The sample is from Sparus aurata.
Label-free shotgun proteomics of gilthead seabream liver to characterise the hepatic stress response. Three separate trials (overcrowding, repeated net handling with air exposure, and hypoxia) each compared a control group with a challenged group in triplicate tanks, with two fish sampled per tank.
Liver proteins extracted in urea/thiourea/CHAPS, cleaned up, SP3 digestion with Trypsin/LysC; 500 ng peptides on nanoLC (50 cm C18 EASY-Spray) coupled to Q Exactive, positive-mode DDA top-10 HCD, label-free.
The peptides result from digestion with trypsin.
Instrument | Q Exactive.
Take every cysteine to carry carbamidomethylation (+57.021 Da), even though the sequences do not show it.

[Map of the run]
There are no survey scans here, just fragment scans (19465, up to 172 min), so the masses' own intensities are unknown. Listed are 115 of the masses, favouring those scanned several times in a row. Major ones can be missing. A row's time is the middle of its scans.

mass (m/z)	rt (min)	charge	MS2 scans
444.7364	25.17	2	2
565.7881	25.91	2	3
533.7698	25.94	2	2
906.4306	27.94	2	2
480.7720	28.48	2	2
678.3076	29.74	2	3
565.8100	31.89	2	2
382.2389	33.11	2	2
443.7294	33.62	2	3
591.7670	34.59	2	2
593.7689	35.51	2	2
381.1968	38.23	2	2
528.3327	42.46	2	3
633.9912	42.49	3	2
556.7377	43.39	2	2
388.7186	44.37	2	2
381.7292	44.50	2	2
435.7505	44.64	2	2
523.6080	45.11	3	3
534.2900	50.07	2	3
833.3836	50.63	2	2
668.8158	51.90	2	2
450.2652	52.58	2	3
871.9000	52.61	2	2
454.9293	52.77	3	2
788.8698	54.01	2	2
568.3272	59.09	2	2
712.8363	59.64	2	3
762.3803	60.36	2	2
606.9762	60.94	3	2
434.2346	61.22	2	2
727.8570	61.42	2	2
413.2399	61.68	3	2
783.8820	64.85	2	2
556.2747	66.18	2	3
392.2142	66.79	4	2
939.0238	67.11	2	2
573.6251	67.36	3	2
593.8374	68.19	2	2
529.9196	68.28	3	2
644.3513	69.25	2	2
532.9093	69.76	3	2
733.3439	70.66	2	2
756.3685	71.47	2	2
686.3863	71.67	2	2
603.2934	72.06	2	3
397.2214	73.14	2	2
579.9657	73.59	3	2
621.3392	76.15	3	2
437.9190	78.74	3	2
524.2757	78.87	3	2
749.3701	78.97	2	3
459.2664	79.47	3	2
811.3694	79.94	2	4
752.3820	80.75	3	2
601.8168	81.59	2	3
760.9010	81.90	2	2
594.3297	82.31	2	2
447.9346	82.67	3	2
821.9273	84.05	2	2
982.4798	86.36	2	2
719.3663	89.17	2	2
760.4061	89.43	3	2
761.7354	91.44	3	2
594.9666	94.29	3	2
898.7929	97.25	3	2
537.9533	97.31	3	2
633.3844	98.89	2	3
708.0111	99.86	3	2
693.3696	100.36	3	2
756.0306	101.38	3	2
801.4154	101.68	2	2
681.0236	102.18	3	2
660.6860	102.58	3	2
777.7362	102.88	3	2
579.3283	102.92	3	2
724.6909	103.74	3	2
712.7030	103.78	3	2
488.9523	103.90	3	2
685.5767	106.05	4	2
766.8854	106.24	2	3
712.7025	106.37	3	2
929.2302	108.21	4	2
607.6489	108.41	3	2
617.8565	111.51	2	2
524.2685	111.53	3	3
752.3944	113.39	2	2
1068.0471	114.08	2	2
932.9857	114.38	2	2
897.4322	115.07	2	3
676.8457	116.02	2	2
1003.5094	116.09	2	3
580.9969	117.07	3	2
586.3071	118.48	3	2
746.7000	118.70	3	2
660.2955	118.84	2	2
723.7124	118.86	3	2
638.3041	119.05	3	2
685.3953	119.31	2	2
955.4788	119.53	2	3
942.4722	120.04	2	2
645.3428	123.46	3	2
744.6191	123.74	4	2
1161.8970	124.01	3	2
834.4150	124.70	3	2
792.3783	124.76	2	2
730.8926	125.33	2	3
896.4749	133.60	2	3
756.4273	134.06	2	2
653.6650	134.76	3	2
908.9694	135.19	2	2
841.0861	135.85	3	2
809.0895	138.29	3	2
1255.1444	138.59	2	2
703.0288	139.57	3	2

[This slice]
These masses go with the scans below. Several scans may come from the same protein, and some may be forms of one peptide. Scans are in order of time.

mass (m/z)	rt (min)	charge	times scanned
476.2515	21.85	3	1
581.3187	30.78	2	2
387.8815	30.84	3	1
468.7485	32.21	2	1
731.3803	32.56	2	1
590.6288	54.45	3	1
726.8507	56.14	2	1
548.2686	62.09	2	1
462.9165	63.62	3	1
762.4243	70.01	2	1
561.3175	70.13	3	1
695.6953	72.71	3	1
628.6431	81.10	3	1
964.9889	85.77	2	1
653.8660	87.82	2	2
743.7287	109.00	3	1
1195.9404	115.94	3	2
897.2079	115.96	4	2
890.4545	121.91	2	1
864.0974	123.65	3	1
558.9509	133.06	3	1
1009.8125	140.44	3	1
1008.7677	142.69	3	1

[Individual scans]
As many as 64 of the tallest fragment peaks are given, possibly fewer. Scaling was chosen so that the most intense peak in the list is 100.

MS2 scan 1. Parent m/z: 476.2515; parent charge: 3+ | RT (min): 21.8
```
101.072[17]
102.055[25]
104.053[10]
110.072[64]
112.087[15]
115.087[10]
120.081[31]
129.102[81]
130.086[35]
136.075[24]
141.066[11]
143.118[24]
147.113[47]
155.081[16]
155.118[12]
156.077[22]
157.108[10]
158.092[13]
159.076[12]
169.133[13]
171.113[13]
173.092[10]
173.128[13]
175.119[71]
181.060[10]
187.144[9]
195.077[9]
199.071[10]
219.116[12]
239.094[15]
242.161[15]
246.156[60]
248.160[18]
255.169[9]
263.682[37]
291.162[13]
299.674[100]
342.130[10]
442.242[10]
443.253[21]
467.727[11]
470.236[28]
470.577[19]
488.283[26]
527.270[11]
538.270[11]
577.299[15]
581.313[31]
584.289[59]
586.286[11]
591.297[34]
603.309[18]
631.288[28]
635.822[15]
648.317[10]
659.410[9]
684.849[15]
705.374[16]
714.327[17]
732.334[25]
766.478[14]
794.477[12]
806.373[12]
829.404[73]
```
Top hit: RAVRDPEDLEAR
ID confidence: near certain, 99%
Other contenders: nothing close
Source protein: Hydroxyacid-oxoacid transhydrogenase, mitochondrial (ADHFE1, A0A671TVC4)
Peak annotations: 299.674 b5^2+; 829.404 y7; 175.119 y1; 246.156 y2; 591.297 b10^2+; 581.313 b5-NH3; 470.236 b8^2+; 488.283 y4; 102.055 immonium E; 470.577 p-NH3^3+; 603.309 y5; 242.161 b4^2+; 112.087 immonium R-NH3; 635.822 y11^2+; 158.092 y1-NH3; 291.162 b5-NH3^2+; 586.286 y5-NH3; 157.108 y1-H2O; 342.130 DPE internal; 442.242 AVRD internal

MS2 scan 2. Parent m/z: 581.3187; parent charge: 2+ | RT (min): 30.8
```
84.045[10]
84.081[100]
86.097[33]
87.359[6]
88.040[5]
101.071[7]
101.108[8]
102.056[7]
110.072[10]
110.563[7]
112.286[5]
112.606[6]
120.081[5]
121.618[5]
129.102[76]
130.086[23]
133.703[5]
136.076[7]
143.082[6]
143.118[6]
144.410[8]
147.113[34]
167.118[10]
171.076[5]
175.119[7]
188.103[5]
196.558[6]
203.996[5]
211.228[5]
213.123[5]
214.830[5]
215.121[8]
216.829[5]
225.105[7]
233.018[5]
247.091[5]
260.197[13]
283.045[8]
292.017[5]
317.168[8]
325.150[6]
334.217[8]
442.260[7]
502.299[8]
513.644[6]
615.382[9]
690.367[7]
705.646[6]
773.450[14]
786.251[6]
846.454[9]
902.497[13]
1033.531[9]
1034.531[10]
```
Top hit: KMESALNQLK
ID confidence: near certain, 99%
Other contenders: nothing close
Source protein: Transaldolase (TALDO1, A0A671TRA6)
Peak annotations: 84.081 immonium K-NH3; 129.102 y1-H2O; 147.113 y1; 86.097 immonium L/I; 130.086 y1-NH3; 773.450 y7; 260.197 y2; 902.497 y8; 84.045 immonium E-H2O; 1034.531 y9 M+1; 615.382 y5; 1033.531 y9; 502.299 y4; 101.108 a1; 102.056 immonium E; 101.071 immonium Q

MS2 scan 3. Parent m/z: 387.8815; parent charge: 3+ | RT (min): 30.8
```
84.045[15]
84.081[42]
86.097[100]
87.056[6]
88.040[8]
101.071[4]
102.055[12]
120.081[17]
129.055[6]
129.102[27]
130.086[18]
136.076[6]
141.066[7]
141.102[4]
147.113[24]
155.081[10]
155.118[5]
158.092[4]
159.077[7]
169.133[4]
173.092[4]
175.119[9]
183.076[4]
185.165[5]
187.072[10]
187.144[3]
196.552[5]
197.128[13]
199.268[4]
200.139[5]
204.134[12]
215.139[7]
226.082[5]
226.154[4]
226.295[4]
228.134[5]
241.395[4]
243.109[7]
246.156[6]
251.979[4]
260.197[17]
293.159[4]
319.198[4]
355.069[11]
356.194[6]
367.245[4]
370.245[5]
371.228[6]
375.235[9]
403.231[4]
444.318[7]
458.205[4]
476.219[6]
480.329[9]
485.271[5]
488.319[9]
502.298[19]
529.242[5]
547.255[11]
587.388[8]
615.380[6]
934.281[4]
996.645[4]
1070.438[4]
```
Same neutral mass as scan 2, in a different charge state and at about the same time. The peaks in common include scan 2's y1, y2, y4 and y5.
Top hit: KMESALNQLK
ID confidence: near certain, 99%
Other contenders: nothing close
Source protein: Transaldolase (TALDO1, A0A671TRA6)
Peak annotations: 86.097 immonium L/I; 84.081 immonium K-NH3; 129.102 y1-H2O; 147.113 y1; 502.298 y4; 130.086 y1-NH3; 260.197 y2; 84.045 immonium E-H2O; 102.055 immonium E; 547.255 b5; 356.194 LNQ internal; 371.228 y3-NH3; 615.380 y5; 476.219 b4; 87.056 immonium N; 485.271 y4-NH3; 529.242 b5-H2O; 370.245 y3-H2O; 101.071 immonium Q; 458.205 b4-H2O

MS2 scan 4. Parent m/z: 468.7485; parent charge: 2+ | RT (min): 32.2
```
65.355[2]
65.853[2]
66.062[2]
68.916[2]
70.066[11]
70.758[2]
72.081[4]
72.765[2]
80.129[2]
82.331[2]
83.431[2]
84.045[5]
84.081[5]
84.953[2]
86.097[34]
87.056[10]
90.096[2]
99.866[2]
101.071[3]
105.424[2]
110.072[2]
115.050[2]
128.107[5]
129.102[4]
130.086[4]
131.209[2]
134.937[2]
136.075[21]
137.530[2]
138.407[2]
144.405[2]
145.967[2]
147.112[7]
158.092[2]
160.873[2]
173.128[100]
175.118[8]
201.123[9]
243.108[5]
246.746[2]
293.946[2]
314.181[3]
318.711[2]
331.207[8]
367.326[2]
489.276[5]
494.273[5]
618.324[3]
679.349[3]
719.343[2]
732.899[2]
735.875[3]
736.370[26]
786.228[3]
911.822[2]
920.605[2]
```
Top hit: SLGGQYGVR
ID confidence: near certain, 98%
Other contenders: nothing close
Source protein: Protein disulfide-isomerase A6 (PDIA6, A0A671WDS1)
Peak annotations: 173.128 a2; 86.097 immonium L/I; 736.370 y7; 136.075 immonium Y; 87.056 GG-CO internal; 201.123 b2; 175.118 y1; 331.207 y3; 494.273 y4; 243.108 GGQ internal; 84.045 immonium Q-NH3; 72.081 immonium V; 101.071 immonium Q; 679.349 y6; 314.181 y3-NH3; 115.050 GG internal; 158.092 y1-NH3; 719.343 y7-NH3

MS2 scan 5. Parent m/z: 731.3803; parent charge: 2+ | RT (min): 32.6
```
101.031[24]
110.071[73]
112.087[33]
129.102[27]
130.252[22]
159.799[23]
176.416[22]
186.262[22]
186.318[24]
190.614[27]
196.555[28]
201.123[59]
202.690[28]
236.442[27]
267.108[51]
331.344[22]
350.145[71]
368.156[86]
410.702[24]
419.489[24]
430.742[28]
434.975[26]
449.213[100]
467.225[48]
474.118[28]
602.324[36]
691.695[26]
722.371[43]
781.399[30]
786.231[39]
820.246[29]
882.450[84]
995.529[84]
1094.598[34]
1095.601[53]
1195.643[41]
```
Top hit: [Acetyl]-SHTVITTTTTTTR
ID confidence: very likely, 90%
Other contenders: nothing close
Source protein: CKLF-like MARVEL transmembrane domain containing 7 (cmtm7, A0A671X080)
Peak annotations: 449.213 b4-H2O; 368.156 b3; 995.529 y9; 882.450 y8; 110.071 immonium H; 350.145 b3-H2O; 201.123 TV internal; 267.108 b2; 467.225 b4; 722.371 p-H2O^2+; 1195.643 y11; 1094.598 y10; 112.087 immonium R-NH3; 781.399 y7

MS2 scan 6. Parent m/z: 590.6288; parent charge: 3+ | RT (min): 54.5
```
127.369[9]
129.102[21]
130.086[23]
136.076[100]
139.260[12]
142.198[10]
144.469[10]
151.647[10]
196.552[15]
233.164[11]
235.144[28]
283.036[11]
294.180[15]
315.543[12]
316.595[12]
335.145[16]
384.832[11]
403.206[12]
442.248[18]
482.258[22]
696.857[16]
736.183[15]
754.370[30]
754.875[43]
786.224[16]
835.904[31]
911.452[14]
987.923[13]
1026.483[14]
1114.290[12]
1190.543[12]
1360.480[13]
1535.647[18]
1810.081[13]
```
Top hit: VYDNVRVEPTDTSFK
ID confidence: very likely, 90%
Other contenders: nothing close
Source protein: Hydroxyacid-oxoacid transhydrogenase, mitochondrial (ADHFE1, A0A671TVC4)
Peak annotations: 136.076 immonium Y; 754.875 y13^2+ M+1; 835.904 y14^2+; 754.370 y13^2+; 235.144 a2; 130.086 y1-NH3; 482.258 y4; 129.102 y1-H2O; 696.857 y12^2+; 294.180 y2

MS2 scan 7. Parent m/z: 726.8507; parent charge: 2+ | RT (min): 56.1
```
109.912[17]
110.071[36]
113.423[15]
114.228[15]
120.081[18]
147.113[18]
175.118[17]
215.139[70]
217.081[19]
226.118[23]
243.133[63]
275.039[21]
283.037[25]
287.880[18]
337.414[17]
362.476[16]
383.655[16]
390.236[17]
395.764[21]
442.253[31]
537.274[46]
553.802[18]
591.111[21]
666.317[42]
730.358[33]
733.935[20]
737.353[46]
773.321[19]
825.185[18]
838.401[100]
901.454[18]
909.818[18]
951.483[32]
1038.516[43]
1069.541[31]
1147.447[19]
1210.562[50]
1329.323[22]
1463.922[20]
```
Top hit: LEGDSLTAEYQAR
ID confidence: near certain, 99%
Other contenders: nothing close
Source protein: Aldose 1-epimerase (GALM, A0A671WL13)
Peak annotations: 838.401 y7; 215.139 a2; 243.133 b2; 1210.562 y11; 537.274 y4; 737.353 y6; 1038.516 y9; 666.317 y5; 951.483 y8; 175.118 y1

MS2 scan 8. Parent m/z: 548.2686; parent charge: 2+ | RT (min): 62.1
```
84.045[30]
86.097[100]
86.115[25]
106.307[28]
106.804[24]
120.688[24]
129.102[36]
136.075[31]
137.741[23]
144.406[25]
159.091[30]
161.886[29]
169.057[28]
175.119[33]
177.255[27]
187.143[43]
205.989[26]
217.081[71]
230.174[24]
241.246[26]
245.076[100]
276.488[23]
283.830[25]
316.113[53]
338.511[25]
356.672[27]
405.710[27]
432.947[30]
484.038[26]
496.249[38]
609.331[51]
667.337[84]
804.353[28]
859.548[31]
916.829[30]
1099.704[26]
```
Top hit: no reliable match

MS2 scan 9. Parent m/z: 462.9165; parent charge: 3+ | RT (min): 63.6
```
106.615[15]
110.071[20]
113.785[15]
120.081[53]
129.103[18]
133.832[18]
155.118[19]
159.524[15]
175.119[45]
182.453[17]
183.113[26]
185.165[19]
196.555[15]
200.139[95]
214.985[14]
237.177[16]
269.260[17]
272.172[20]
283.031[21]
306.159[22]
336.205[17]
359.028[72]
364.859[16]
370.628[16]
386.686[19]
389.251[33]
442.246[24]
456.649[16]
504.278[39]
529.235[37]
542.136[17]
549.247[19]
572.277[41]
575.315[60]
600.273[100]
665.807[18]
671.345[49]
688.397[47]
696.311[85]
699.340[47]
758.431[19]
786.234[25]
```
Top hit: REDAGAVLADTLR
ID confidence: near certain, 99%
Other contenders: nothing close
Source protein: Hydroxyacid-oxoacid transhydrogenase, mitochondrial (ADHFE1, A0A671TVC4)
Peak annotations: 600.273 b6; 575.315 y5; 671.345 a7; 688.397 y6; 699.340 b7; 175.119 y1; 572.277 a6; 504.278 y4; 529.235 b5; 389.251 y3

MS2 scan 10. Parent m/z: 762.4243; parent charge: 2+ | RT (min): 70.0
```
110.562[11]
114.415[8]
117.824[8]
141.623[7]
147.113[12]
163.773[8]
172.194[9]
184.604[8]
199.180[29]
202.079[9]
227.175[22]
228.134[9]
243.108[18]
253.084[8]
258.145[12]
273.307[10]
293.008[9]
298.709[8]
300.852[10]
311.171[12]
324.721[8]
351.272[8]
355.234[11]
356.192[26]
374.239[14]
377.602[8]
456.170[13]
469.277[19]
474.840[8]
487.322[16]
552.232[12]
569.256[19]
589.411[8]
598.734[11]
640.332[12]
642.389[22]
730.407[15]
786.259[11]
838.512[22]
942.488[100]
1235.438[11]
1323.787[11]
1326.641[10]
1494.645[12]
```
Top hit: IIQNLPDNELVQK
ID confidence: near certain, 99%
Other contenders: nothing close
Source protein: Arginine--tRNA ligase, cytoplasmic (RARS1, A0A671UBU0)
Peak annotations: 942.488 y8; 199.180 a2; 356.192 IQN internal; 227.175 b2; 569.256 PDNEL internal; 469.277 b4; 243.108 QN internal; 487.322 y4; 730.407 y6; 374.239 y3; 456.170 PDNE internal; 258.145 y2-NH3; 640.332 y11-H2O^2+; 147.113 y1; 355.234 b3; 228.134 NL internal

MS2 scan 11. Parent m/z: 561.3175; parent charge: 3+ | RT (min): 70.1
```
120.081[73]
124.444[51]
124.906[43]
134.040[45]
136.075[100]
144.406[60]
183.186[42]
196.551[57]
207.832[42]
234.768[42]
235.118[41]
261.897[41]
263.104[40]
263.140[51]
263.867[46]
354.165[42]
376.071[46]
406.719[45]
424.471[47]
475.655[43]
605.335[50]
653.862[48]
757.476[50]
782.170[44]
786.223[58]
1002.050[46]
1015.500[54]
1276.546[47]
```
Top hit: VYIPHGLILDRTER
ID confidence: toss-up, 60%
Other contenders: nothing close
Source protein: Hypoxanthine phosphoribosyltransferase (HPRT1, A0A671X0N9), if the peptide is right
Peak annotations: 136.075 immonium Y; 263.140 b2; 605.335 y10^2+; 653.862 y11^2+

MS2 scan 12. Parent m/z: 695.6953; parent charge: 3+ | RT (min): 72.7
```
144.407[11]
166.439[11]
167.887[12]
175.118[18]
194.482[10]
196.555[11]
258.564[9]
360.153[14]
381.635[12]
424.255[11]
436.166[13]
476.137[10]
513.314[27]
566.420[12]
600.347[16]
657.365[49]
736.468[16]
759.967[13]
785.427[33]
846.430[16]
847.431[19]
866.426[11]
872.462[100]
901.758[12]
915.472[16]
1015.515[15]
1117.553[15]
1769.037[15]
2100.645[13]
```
Top hit: RIVGSPFDPTTEQGPQISR
ID confidence: very likely, 90%
Other contenders: nothing close
Source protein: Aldehyde dehydrogenase 1 family, member A2 (ALDH1A2, A0A671YRC6)
Peak annotations: 872.462 b8; 657.365 y6; 785.427 y7; 513.314 b5; 175.118 y1; 600.347 y5; 1015.515 y9; 360.153 PFD internal

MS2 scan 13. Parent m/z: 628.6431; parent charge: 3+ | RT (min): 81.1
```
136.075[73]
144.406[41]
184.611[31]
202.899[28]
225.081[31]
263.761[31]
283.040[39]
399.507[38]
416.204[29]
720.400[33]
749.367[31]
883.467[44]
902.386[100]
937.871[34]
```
Top hit: MRQPMEEVYGAQVFAK
ID confidence: very likely, 90%
Other contenders: nothing close
Source protein: Biphenyl hydrolase like (BPHL, A0A671VYA5)
Peak annotations: 902.386 b7; 136.075 immonium Y; 883.467 y8; 720.400 y7; 416.204 b3

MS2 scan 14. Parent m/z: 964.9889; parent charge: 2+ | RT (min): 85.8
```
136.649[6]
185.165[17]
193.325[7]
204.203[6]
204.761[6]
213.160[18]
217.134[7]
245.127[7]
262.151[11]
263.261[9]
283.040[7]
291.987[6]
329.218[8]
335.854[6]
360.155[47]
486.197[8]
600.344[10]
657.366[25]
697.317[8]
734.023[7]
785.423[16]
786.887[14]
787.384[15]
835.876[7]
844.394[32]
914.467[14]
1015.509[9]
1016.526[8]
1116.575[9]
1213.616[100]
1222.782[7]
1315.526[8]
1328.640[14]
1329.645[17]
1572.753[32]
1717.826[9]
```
Against scan 12, this peptide measures about 156.10 Da lighter. The peaks in common include scan 12's y5, y6 and y7.
Top hit: IVGSPFDPTTEQGPQISR
ID confidence: near certain, 99%
Other contenders: nothing close
Source protein: Aldehyde dehydrogenase 1 family, member A2 (ALDH1A2, A0A671YRC6)
Peak annotations: 1213.616 y11; 360.155 PFD internal; 1572.753 y14; 657.366 y6; 213.160 b2; 1329.645 b13; 185.165 a2; 785.423 y7; 787.384 y14^2+ M+1; 914.467 b9; 786.887 y14^2+; 1328.640 y12; 262.151 y2; 600.344 y5; 1116.575 y10; 1015.509 b10; 245.127 y2-NH3

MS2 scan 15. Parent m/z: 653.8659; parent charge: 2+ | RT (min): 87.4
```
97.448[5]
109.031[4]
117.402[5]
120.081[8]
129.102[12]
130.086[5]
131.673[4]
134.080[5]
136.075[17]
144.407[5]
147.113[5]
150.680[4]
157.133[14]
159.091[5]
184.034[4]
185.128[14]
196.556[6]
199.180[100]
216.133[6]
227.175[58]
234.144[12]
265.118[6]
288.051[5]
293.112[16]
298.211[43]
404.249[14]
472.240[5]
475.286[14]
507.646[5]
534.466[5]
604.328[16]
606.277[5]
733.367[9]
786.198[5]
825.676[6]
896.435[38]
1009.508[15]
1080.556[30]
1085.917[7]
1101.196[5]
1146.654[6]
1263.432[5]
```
Top hit: LIALYEEAGISK
ID confidence: near certain, 99%
Other contenders: nothing close
Source protein: Transaldolase (TALDO1, A0A671TRA6)
Peak annotations: 199.180 a2; 227.175 b2; 298.211 b3; 896.435 y8; 1080.556 y10; 136.075 immonium Y; 293.112 YE internal; 604.328 y6; 1009.508 y9; 157.133 IA-CO internal; 185.128 IA internal; 475.286 y5; 404.249 y4; 129.102 y1-H2O; 234.144 y2; 733.367 y7; 216.133 y2-H2O; 265.118 YE-CO internal; 147.113 y1; 130.086 y1-NH3

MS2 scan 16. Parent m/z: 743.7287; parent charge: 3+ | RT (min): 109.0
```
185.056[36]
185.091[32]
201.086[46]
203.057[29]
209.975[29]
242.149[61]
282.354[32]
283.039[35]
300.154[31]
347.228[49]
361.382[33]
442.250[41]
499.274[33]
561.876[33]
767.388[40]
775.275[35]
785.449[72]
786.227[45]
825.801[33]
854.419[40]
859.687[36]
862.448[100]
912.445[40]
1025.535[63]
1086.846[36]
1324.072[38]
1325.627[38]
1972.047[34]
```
Top hit: LQQQEREIQTLSAEVESLK
ID confidence: very likely, 90%
Other contenders: nothing close
Source protein: Arginine--tRNA ligase, cytoplasmic (RARS1, A0A671UBU0)
Peak annotations: 862.448 y8; 1025.535 b8; 242.149 b2; 347.228 y3; 912.445 b7; 300.154 AEV internal

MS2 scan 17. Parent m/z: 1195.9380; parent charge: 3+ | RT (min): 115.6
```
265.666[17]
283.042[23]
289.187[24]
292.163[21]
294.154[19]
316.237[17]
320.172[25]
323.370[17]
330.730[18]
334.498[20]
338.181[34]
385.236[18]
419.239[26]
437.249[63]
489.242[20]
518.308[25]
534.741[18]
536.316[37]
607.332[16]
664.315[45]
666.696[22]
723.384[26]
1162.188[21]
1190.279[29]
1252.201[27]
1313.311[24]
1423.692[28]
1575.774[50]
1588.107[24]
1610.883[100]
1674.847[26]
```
Top hit: HTVVVADTGDFNAIDEYKPQDATTNPSLILAAAK
ID confidence: toss-up, 60%
Other contenders: nothing close
Source protein: Transaldolase (TALDO1, A0A671TRA6), if the peptide is right
Peak annotations: 1610.883 y16; 437.249 b4; 664.315 b13^2+; 536.316 b5; 338.181 b3; 1423.692 b14-NH3; 419.239 b4-H2O; 320.172 b3-H2O; 518.308 b5-H2O; 289.187 y3; 292.163 YK internal; 489.242 b10-H2O^2+

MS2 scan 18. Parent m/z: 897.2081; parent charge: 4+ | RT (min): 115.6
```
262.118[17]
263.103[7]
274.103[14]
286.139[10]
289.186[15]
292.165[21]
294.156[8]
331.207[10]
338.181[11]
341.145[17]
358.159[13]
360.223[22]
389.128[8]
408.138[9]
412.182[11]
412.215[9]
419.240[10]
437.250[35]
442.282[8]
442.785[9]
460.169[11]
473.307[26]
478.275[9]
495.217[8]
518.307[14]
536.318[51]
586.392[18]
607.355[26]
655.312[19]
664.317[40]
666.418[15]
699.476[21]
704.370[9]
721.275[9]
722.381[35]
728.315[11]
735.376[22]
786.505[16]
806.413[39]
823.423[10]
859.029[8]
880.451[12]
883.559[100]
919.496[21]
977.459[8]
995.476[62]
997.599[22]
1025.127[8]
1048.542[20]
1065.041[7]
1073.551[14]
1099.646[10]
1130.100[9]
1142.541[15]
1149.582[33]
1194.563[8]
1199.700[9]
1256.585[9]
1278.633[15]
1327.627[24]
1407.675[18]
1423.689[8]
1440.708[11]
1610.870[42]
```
Top hit: HTVVVADTGDFNAIDEYKPQDATTNPSLILAAAK
ID confidence: near certain, 99%
Other contenders: nothing close
Source protein: Transaldolase (TALDO1, A0A671TRA6)
Peak annotations: 883.559 y9; 995.476 b10; 536.318 b5; 1610.870 y16; 664.317 b13^2+; 437.250 b4; 722.381 b7; 473.307 y5; 607.355 b6; 1327.627 b13; 997.599 y10; 360.223 y4; 699.476 y7; 292.165 YK internal; 655.312 b13-H2O^2+; 586.392 y6; 262.118 FN internal; 341.145 PQD internal; 786.505 y8; 1142.541 b11; 289.186 y3; 1073.551 y20^2+; 518.307 b5-H2O; 274.103 DTG internal; 358.159 IDE internal; 880.451 b9; 1440.708 b14; 412.182 PQDA internal; 338.181 b3; 823.423 b8; 419.240 b4-H2O; 1199.700 y12; 412.215 b8^2+; 408.138 DEY internal; 704.370 b7-H2O; 1130.100 y21^2+; 1256.585 b12; 977.459 b10-H2O; 1423.689 b14-NH3; 442.282 y9^2+; 389.128 DTGD internal; 263.103 DF internal; 1065.041 y20-NH3^2+
Further peaks fit a co-eluting peptide: VDATEETELAQEFGVR, 2+, precursor 897.43. Ions: 286.139 b3; 331.207 y3; 478.275 y4; 735.376 y6; 806.413 y7; 919.496 y8; 1048.542 y9; 1149.582 y10; 1278.633 y11; 1407.675 y12

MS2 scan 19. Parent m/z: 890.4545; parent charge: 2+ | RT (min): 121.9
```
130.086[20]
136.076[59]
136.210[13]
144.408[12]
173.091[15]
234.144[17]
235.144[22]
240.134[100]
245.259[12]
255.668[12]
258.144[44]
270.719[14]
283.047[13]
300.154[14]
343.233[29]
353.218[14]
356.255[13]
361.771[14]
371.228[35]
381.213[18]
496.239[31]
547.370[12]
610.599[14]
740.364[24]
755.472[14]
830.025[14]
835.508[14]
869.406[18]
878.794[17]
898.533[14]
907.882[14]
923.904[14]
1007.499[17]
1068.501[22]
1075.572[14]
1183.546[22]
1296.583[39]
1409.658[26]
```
Top hit: GTVLINNAQELMDFSK
ID confidence: near certain, 99%
Other contenders: nothing close
Source protein: T-complex protein 1 subunit theta (CCT8, A0A671WRU4)
Peak annotations: 240.134 b3-H2O; 258.144 b3; 1296.583 y11; 371.228 b4; 496.239 y4; 343.233 a4; 1409.658 y12; 740.364 y6; 1068.501 y9; 130.086 y1-NH3; 869.406 y7; 381.213 y3; 234.144 y2; 353.218 b4-H2O

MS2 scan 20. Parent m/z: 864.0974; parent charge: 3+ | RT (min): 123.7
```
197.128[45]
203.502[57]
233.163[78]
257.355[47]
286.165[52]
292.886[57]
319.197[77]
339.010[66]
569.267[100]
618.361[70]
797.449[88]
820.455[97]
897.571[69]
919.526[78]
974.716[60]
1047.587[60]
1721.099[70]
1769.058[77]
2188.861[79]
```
Top hit: SASSHVPLTFDSNAEQVTTWLTAK
ID confidence: very likely, 90%
Other contenders: nothing close
Source protein: Epidermal growth factor receptor kinase substrate 8-like protein 2 (EPS8L2, A0A671W9C0)
Peak annotations: 569.267 b6; 820.455 y7; 919.526 y8; 319.197 y3; 618.361 y5; 1047.587 y9

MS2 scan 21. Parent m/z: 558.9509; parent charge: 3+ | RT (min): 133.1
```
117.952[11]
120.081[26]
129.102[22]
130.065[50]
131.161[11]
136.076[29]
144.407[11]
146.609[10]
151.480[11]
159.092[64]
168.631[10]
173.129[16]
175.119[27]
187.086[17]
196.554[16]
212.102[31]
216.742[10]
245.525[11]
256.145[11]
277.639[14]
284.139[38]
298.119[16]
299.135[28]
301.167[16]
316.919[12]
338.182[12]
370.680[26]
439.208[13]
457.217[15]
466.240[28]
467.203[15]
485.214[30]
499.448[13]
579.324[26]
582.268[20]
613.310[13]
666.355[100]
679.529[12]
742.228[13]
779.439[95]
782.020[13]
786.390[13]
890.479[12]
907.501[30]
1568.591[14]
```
Top hit: PNSWPWQISLQYR
ID confidence: near certain, 99%
Other contenders: nothing close
Source protein: pancreatic elastase (CELA1, A0A671UE78)
Peak annotations: 666.355 y5; 779.439 y6; 159.092 immonium W; 284.139 WP internal; 212.102 b2; 485.214 b4; 907.501 y7; 136.076 immonium Y; 299.135 b3; 466.240 y3; 175.119 y1; 579.324 y4; 582.268 b5; 457.217 a4; 467.203 b4-H2O; 890.479 y7-NH3; 338.182 y2; 256.145 WP-CO internal

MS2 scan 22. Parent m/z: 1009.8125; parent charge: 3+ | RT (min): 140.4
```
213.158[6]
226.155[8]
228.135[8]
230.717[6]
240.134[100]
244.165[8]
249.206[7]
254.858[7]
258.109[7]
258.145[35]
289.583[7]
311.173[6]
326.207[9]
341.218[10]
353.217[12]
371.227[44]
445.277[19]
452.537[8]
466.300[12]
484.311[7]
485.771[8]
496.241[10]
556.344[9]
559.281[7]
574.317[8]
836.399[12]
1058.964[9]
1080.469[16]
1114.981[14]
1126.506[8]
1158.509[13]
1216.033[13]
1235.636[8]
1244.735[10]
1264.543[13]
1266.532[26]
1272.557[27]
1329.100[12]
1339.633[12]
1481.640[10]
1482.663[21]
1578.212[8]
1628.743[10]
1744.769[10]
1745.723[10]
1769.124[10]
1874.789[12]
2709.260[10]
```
Against scan 19, this peptide measures about 1247.52 Da heavier. Shared peaks include that scan's b3 and b4. Shifted by that mass: scan 19's y2 to 1481.640 (y13 here), y3 to 1628.743 (y14 here).
Top hit: GTVLINNAQELMDFSKGEEDMMEAQVK
ID confidence: near certain, 99%
Other contenders: nothing close
Source protein: T-complex protein 1 subunit theta (CCT8, A0A671WRU4)
Peak annotations: 240.134 b3-H2O; 371.227 b4; 258.145 b3; 1272.557 y22^2+; 1266.532 y11; 445.277 y4; 1080.469 y9; 1158.509 y20^2+; 466.300 b5-H2O; 1874.789 y16; 836.399 y7; 353.217 b4-H2O; 1329.100 y23^2+; 1628.743 y14; 1481.640 y13; 341.218 LIN internal; 1058.964 y18^2+; 228.135 IN internal; 574.317 y5; 484.311 b5; 258.109 QE internal; 213.158 VL internal

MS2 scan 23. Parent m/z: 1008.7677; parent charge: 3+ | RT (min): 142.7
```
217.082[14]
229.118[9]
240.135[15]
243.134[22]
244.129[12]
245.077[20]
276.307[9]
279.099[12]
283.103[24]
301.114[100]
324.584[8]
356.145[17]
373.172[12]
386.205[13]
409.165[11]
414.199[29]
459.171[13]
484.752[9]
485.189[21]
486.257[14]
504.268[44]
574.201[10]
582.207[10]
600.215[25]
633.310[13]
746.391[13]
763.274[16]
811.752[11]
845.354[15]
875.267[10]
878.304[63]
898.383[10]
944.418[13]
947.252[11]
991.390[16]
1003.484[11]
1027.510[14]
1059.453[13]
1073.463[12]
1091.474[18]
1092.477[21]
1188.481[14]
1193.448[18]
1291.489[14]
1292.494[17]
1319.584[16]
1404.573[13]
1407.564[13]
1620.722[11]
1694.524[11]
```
Top hit: DGQLPEEEDYDLSDVDLDDDLEKDEL
ID confidence: very likely, 90%
Other contenders: nothing close
Source protein: Protein disulfide-isomerase A6 (PDIA6, A0A671WDS1)
Peak annotations: 301.114 b3; 504.268 y4; 414.199 b4; 600.215 PEEED internal; 283.103 b3-H2O; 243.134 y2-H2O; 1092.477 y9 M+1; 485.189 PEEE internal; 245.077 ED internal; 1091.474 y9; 1292.494 b11 M+1; 356.145 PEE internal; 1319.584 y11; 763.274 PEEEDY internal; 217.082 ED-CO internal; 1291.489 b11; 486.257 y4-H2O; 633.310 y5; 1404.573 b12; 746.391 y6; 459.171 DLDD internal; 386.205 a4; 244.129 KD internal; 1073.463 y9-H2O; 373.172 EKD internal; 279.099 DY internal; 1620.722 y14; 898.383 b8; 229.118 DL internal

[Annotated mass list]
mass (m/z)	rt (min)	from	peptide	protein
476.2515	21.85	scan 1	RAVRDPEDLEAR	ADHFE1
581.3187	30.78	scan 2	KMESALNQLK	TALDO1
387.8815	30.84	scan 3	KMESALNQLK	TALDO1
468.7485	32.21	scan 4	SLGGQYGVR	PDIA6
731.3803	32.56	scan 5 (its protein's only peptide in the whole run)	[Acetyl]-SHTVITTTTTTTR	cmtm7 (rests on one peptide)
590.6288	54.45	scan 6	VYDNVRVEPTDTSFK	ADHFE1
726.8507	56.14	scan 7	LEGDSLTAEYQAR	GALM
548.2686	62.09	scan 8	not assigned	-
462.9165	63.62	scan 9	REDAGAVLADTLR	ADHFE1
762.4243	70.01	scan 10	IIQNLPDNELVQK	RARS1
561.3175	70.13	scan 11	VYIPHGLILDRTER (uncertain)	HPRT1, if the peptide is right
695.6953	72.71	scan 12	RIVGSPFDPTTEQGPQISR	ALDH1A2
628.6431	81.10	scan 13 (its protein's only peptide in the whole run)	MRQPMEEVYGAQVFAK	BPHL (rests on one peptide)
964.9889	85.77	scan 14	IVGSPFDPTTEQGPQISR	ALDH1A2
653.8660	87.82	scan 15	LIALYEEAGISK	TALDO1
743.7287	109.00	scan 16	LQQQEREIQTLSAEVESLK	RARS1
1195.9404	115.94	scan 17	HTVVVADTGDFNAIDEYKPQDATTNPSLILAAAK (uncertain)	TALDO1, if the peptide is right
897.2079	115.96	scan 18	HTVVVADTGDFNAIDEYKPQDATTNPSLILAAAK	TALDO1
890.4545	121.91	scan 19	GTVLINNAQELMDFSK	CCT8
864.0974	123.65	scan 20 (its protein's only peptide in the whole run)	SASSHVPLTFDSNAEQVTTWLTAK	EPS8L2 (rests on one peptide)
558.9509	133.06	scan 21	PNSWPWQISLQYR	CELA1
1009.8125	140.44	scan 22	GTVLINNAQELMDFSKGEEDMMEAQVK	CCT8
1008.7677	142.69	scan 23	DGQLPEEEDYDLSDVDLDDDLEKDEL	PDIA6

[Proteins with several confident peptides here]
- Scans 1, 6 and 9: 3 peptides of Hydroxyacid-oxoacid transhydrogenase, mitochondrial (ADHFE1, A0A671TVC4). These scans cover residues 138-152, 328-339 and 428-440 of its 499 residues.
- Scans 2, 3, 15 and 18: 3 peptides of Transaldolase (TALDO1, A0A671TRA6). These scans cover residues 11-20, 22-55 and 126-137 of its 339 residues. Scan 17 may belong here too.
- Scans 4 and 23: 2 peptides of Protein disulfide-isomerase A6 (PDIA6, A0A671WDS1). These scans cover residues 91-99 and 421-446 of its 446 residues.
- Scans 10 and 16: 2 peptides of Arginine--tRNA ligase, cytoplasmic (RARS1, A0A671UBU0). These scans cover residues 12-30 and 141-153 of its 660 residues.
- Scans 12 and 14: 2 peptides of Aldehyde dehydrogenase 1 family, member A2 (ALDH1A2, A0A671YRC6). These scans cover residues 347-365 of its 534 residues.
- Scans 19 and 22: 2 peptides of T-complex protein 1 subunit theta (CCT8, A0A671WRU4). These scans cover residues 255-281 of its 557 residues.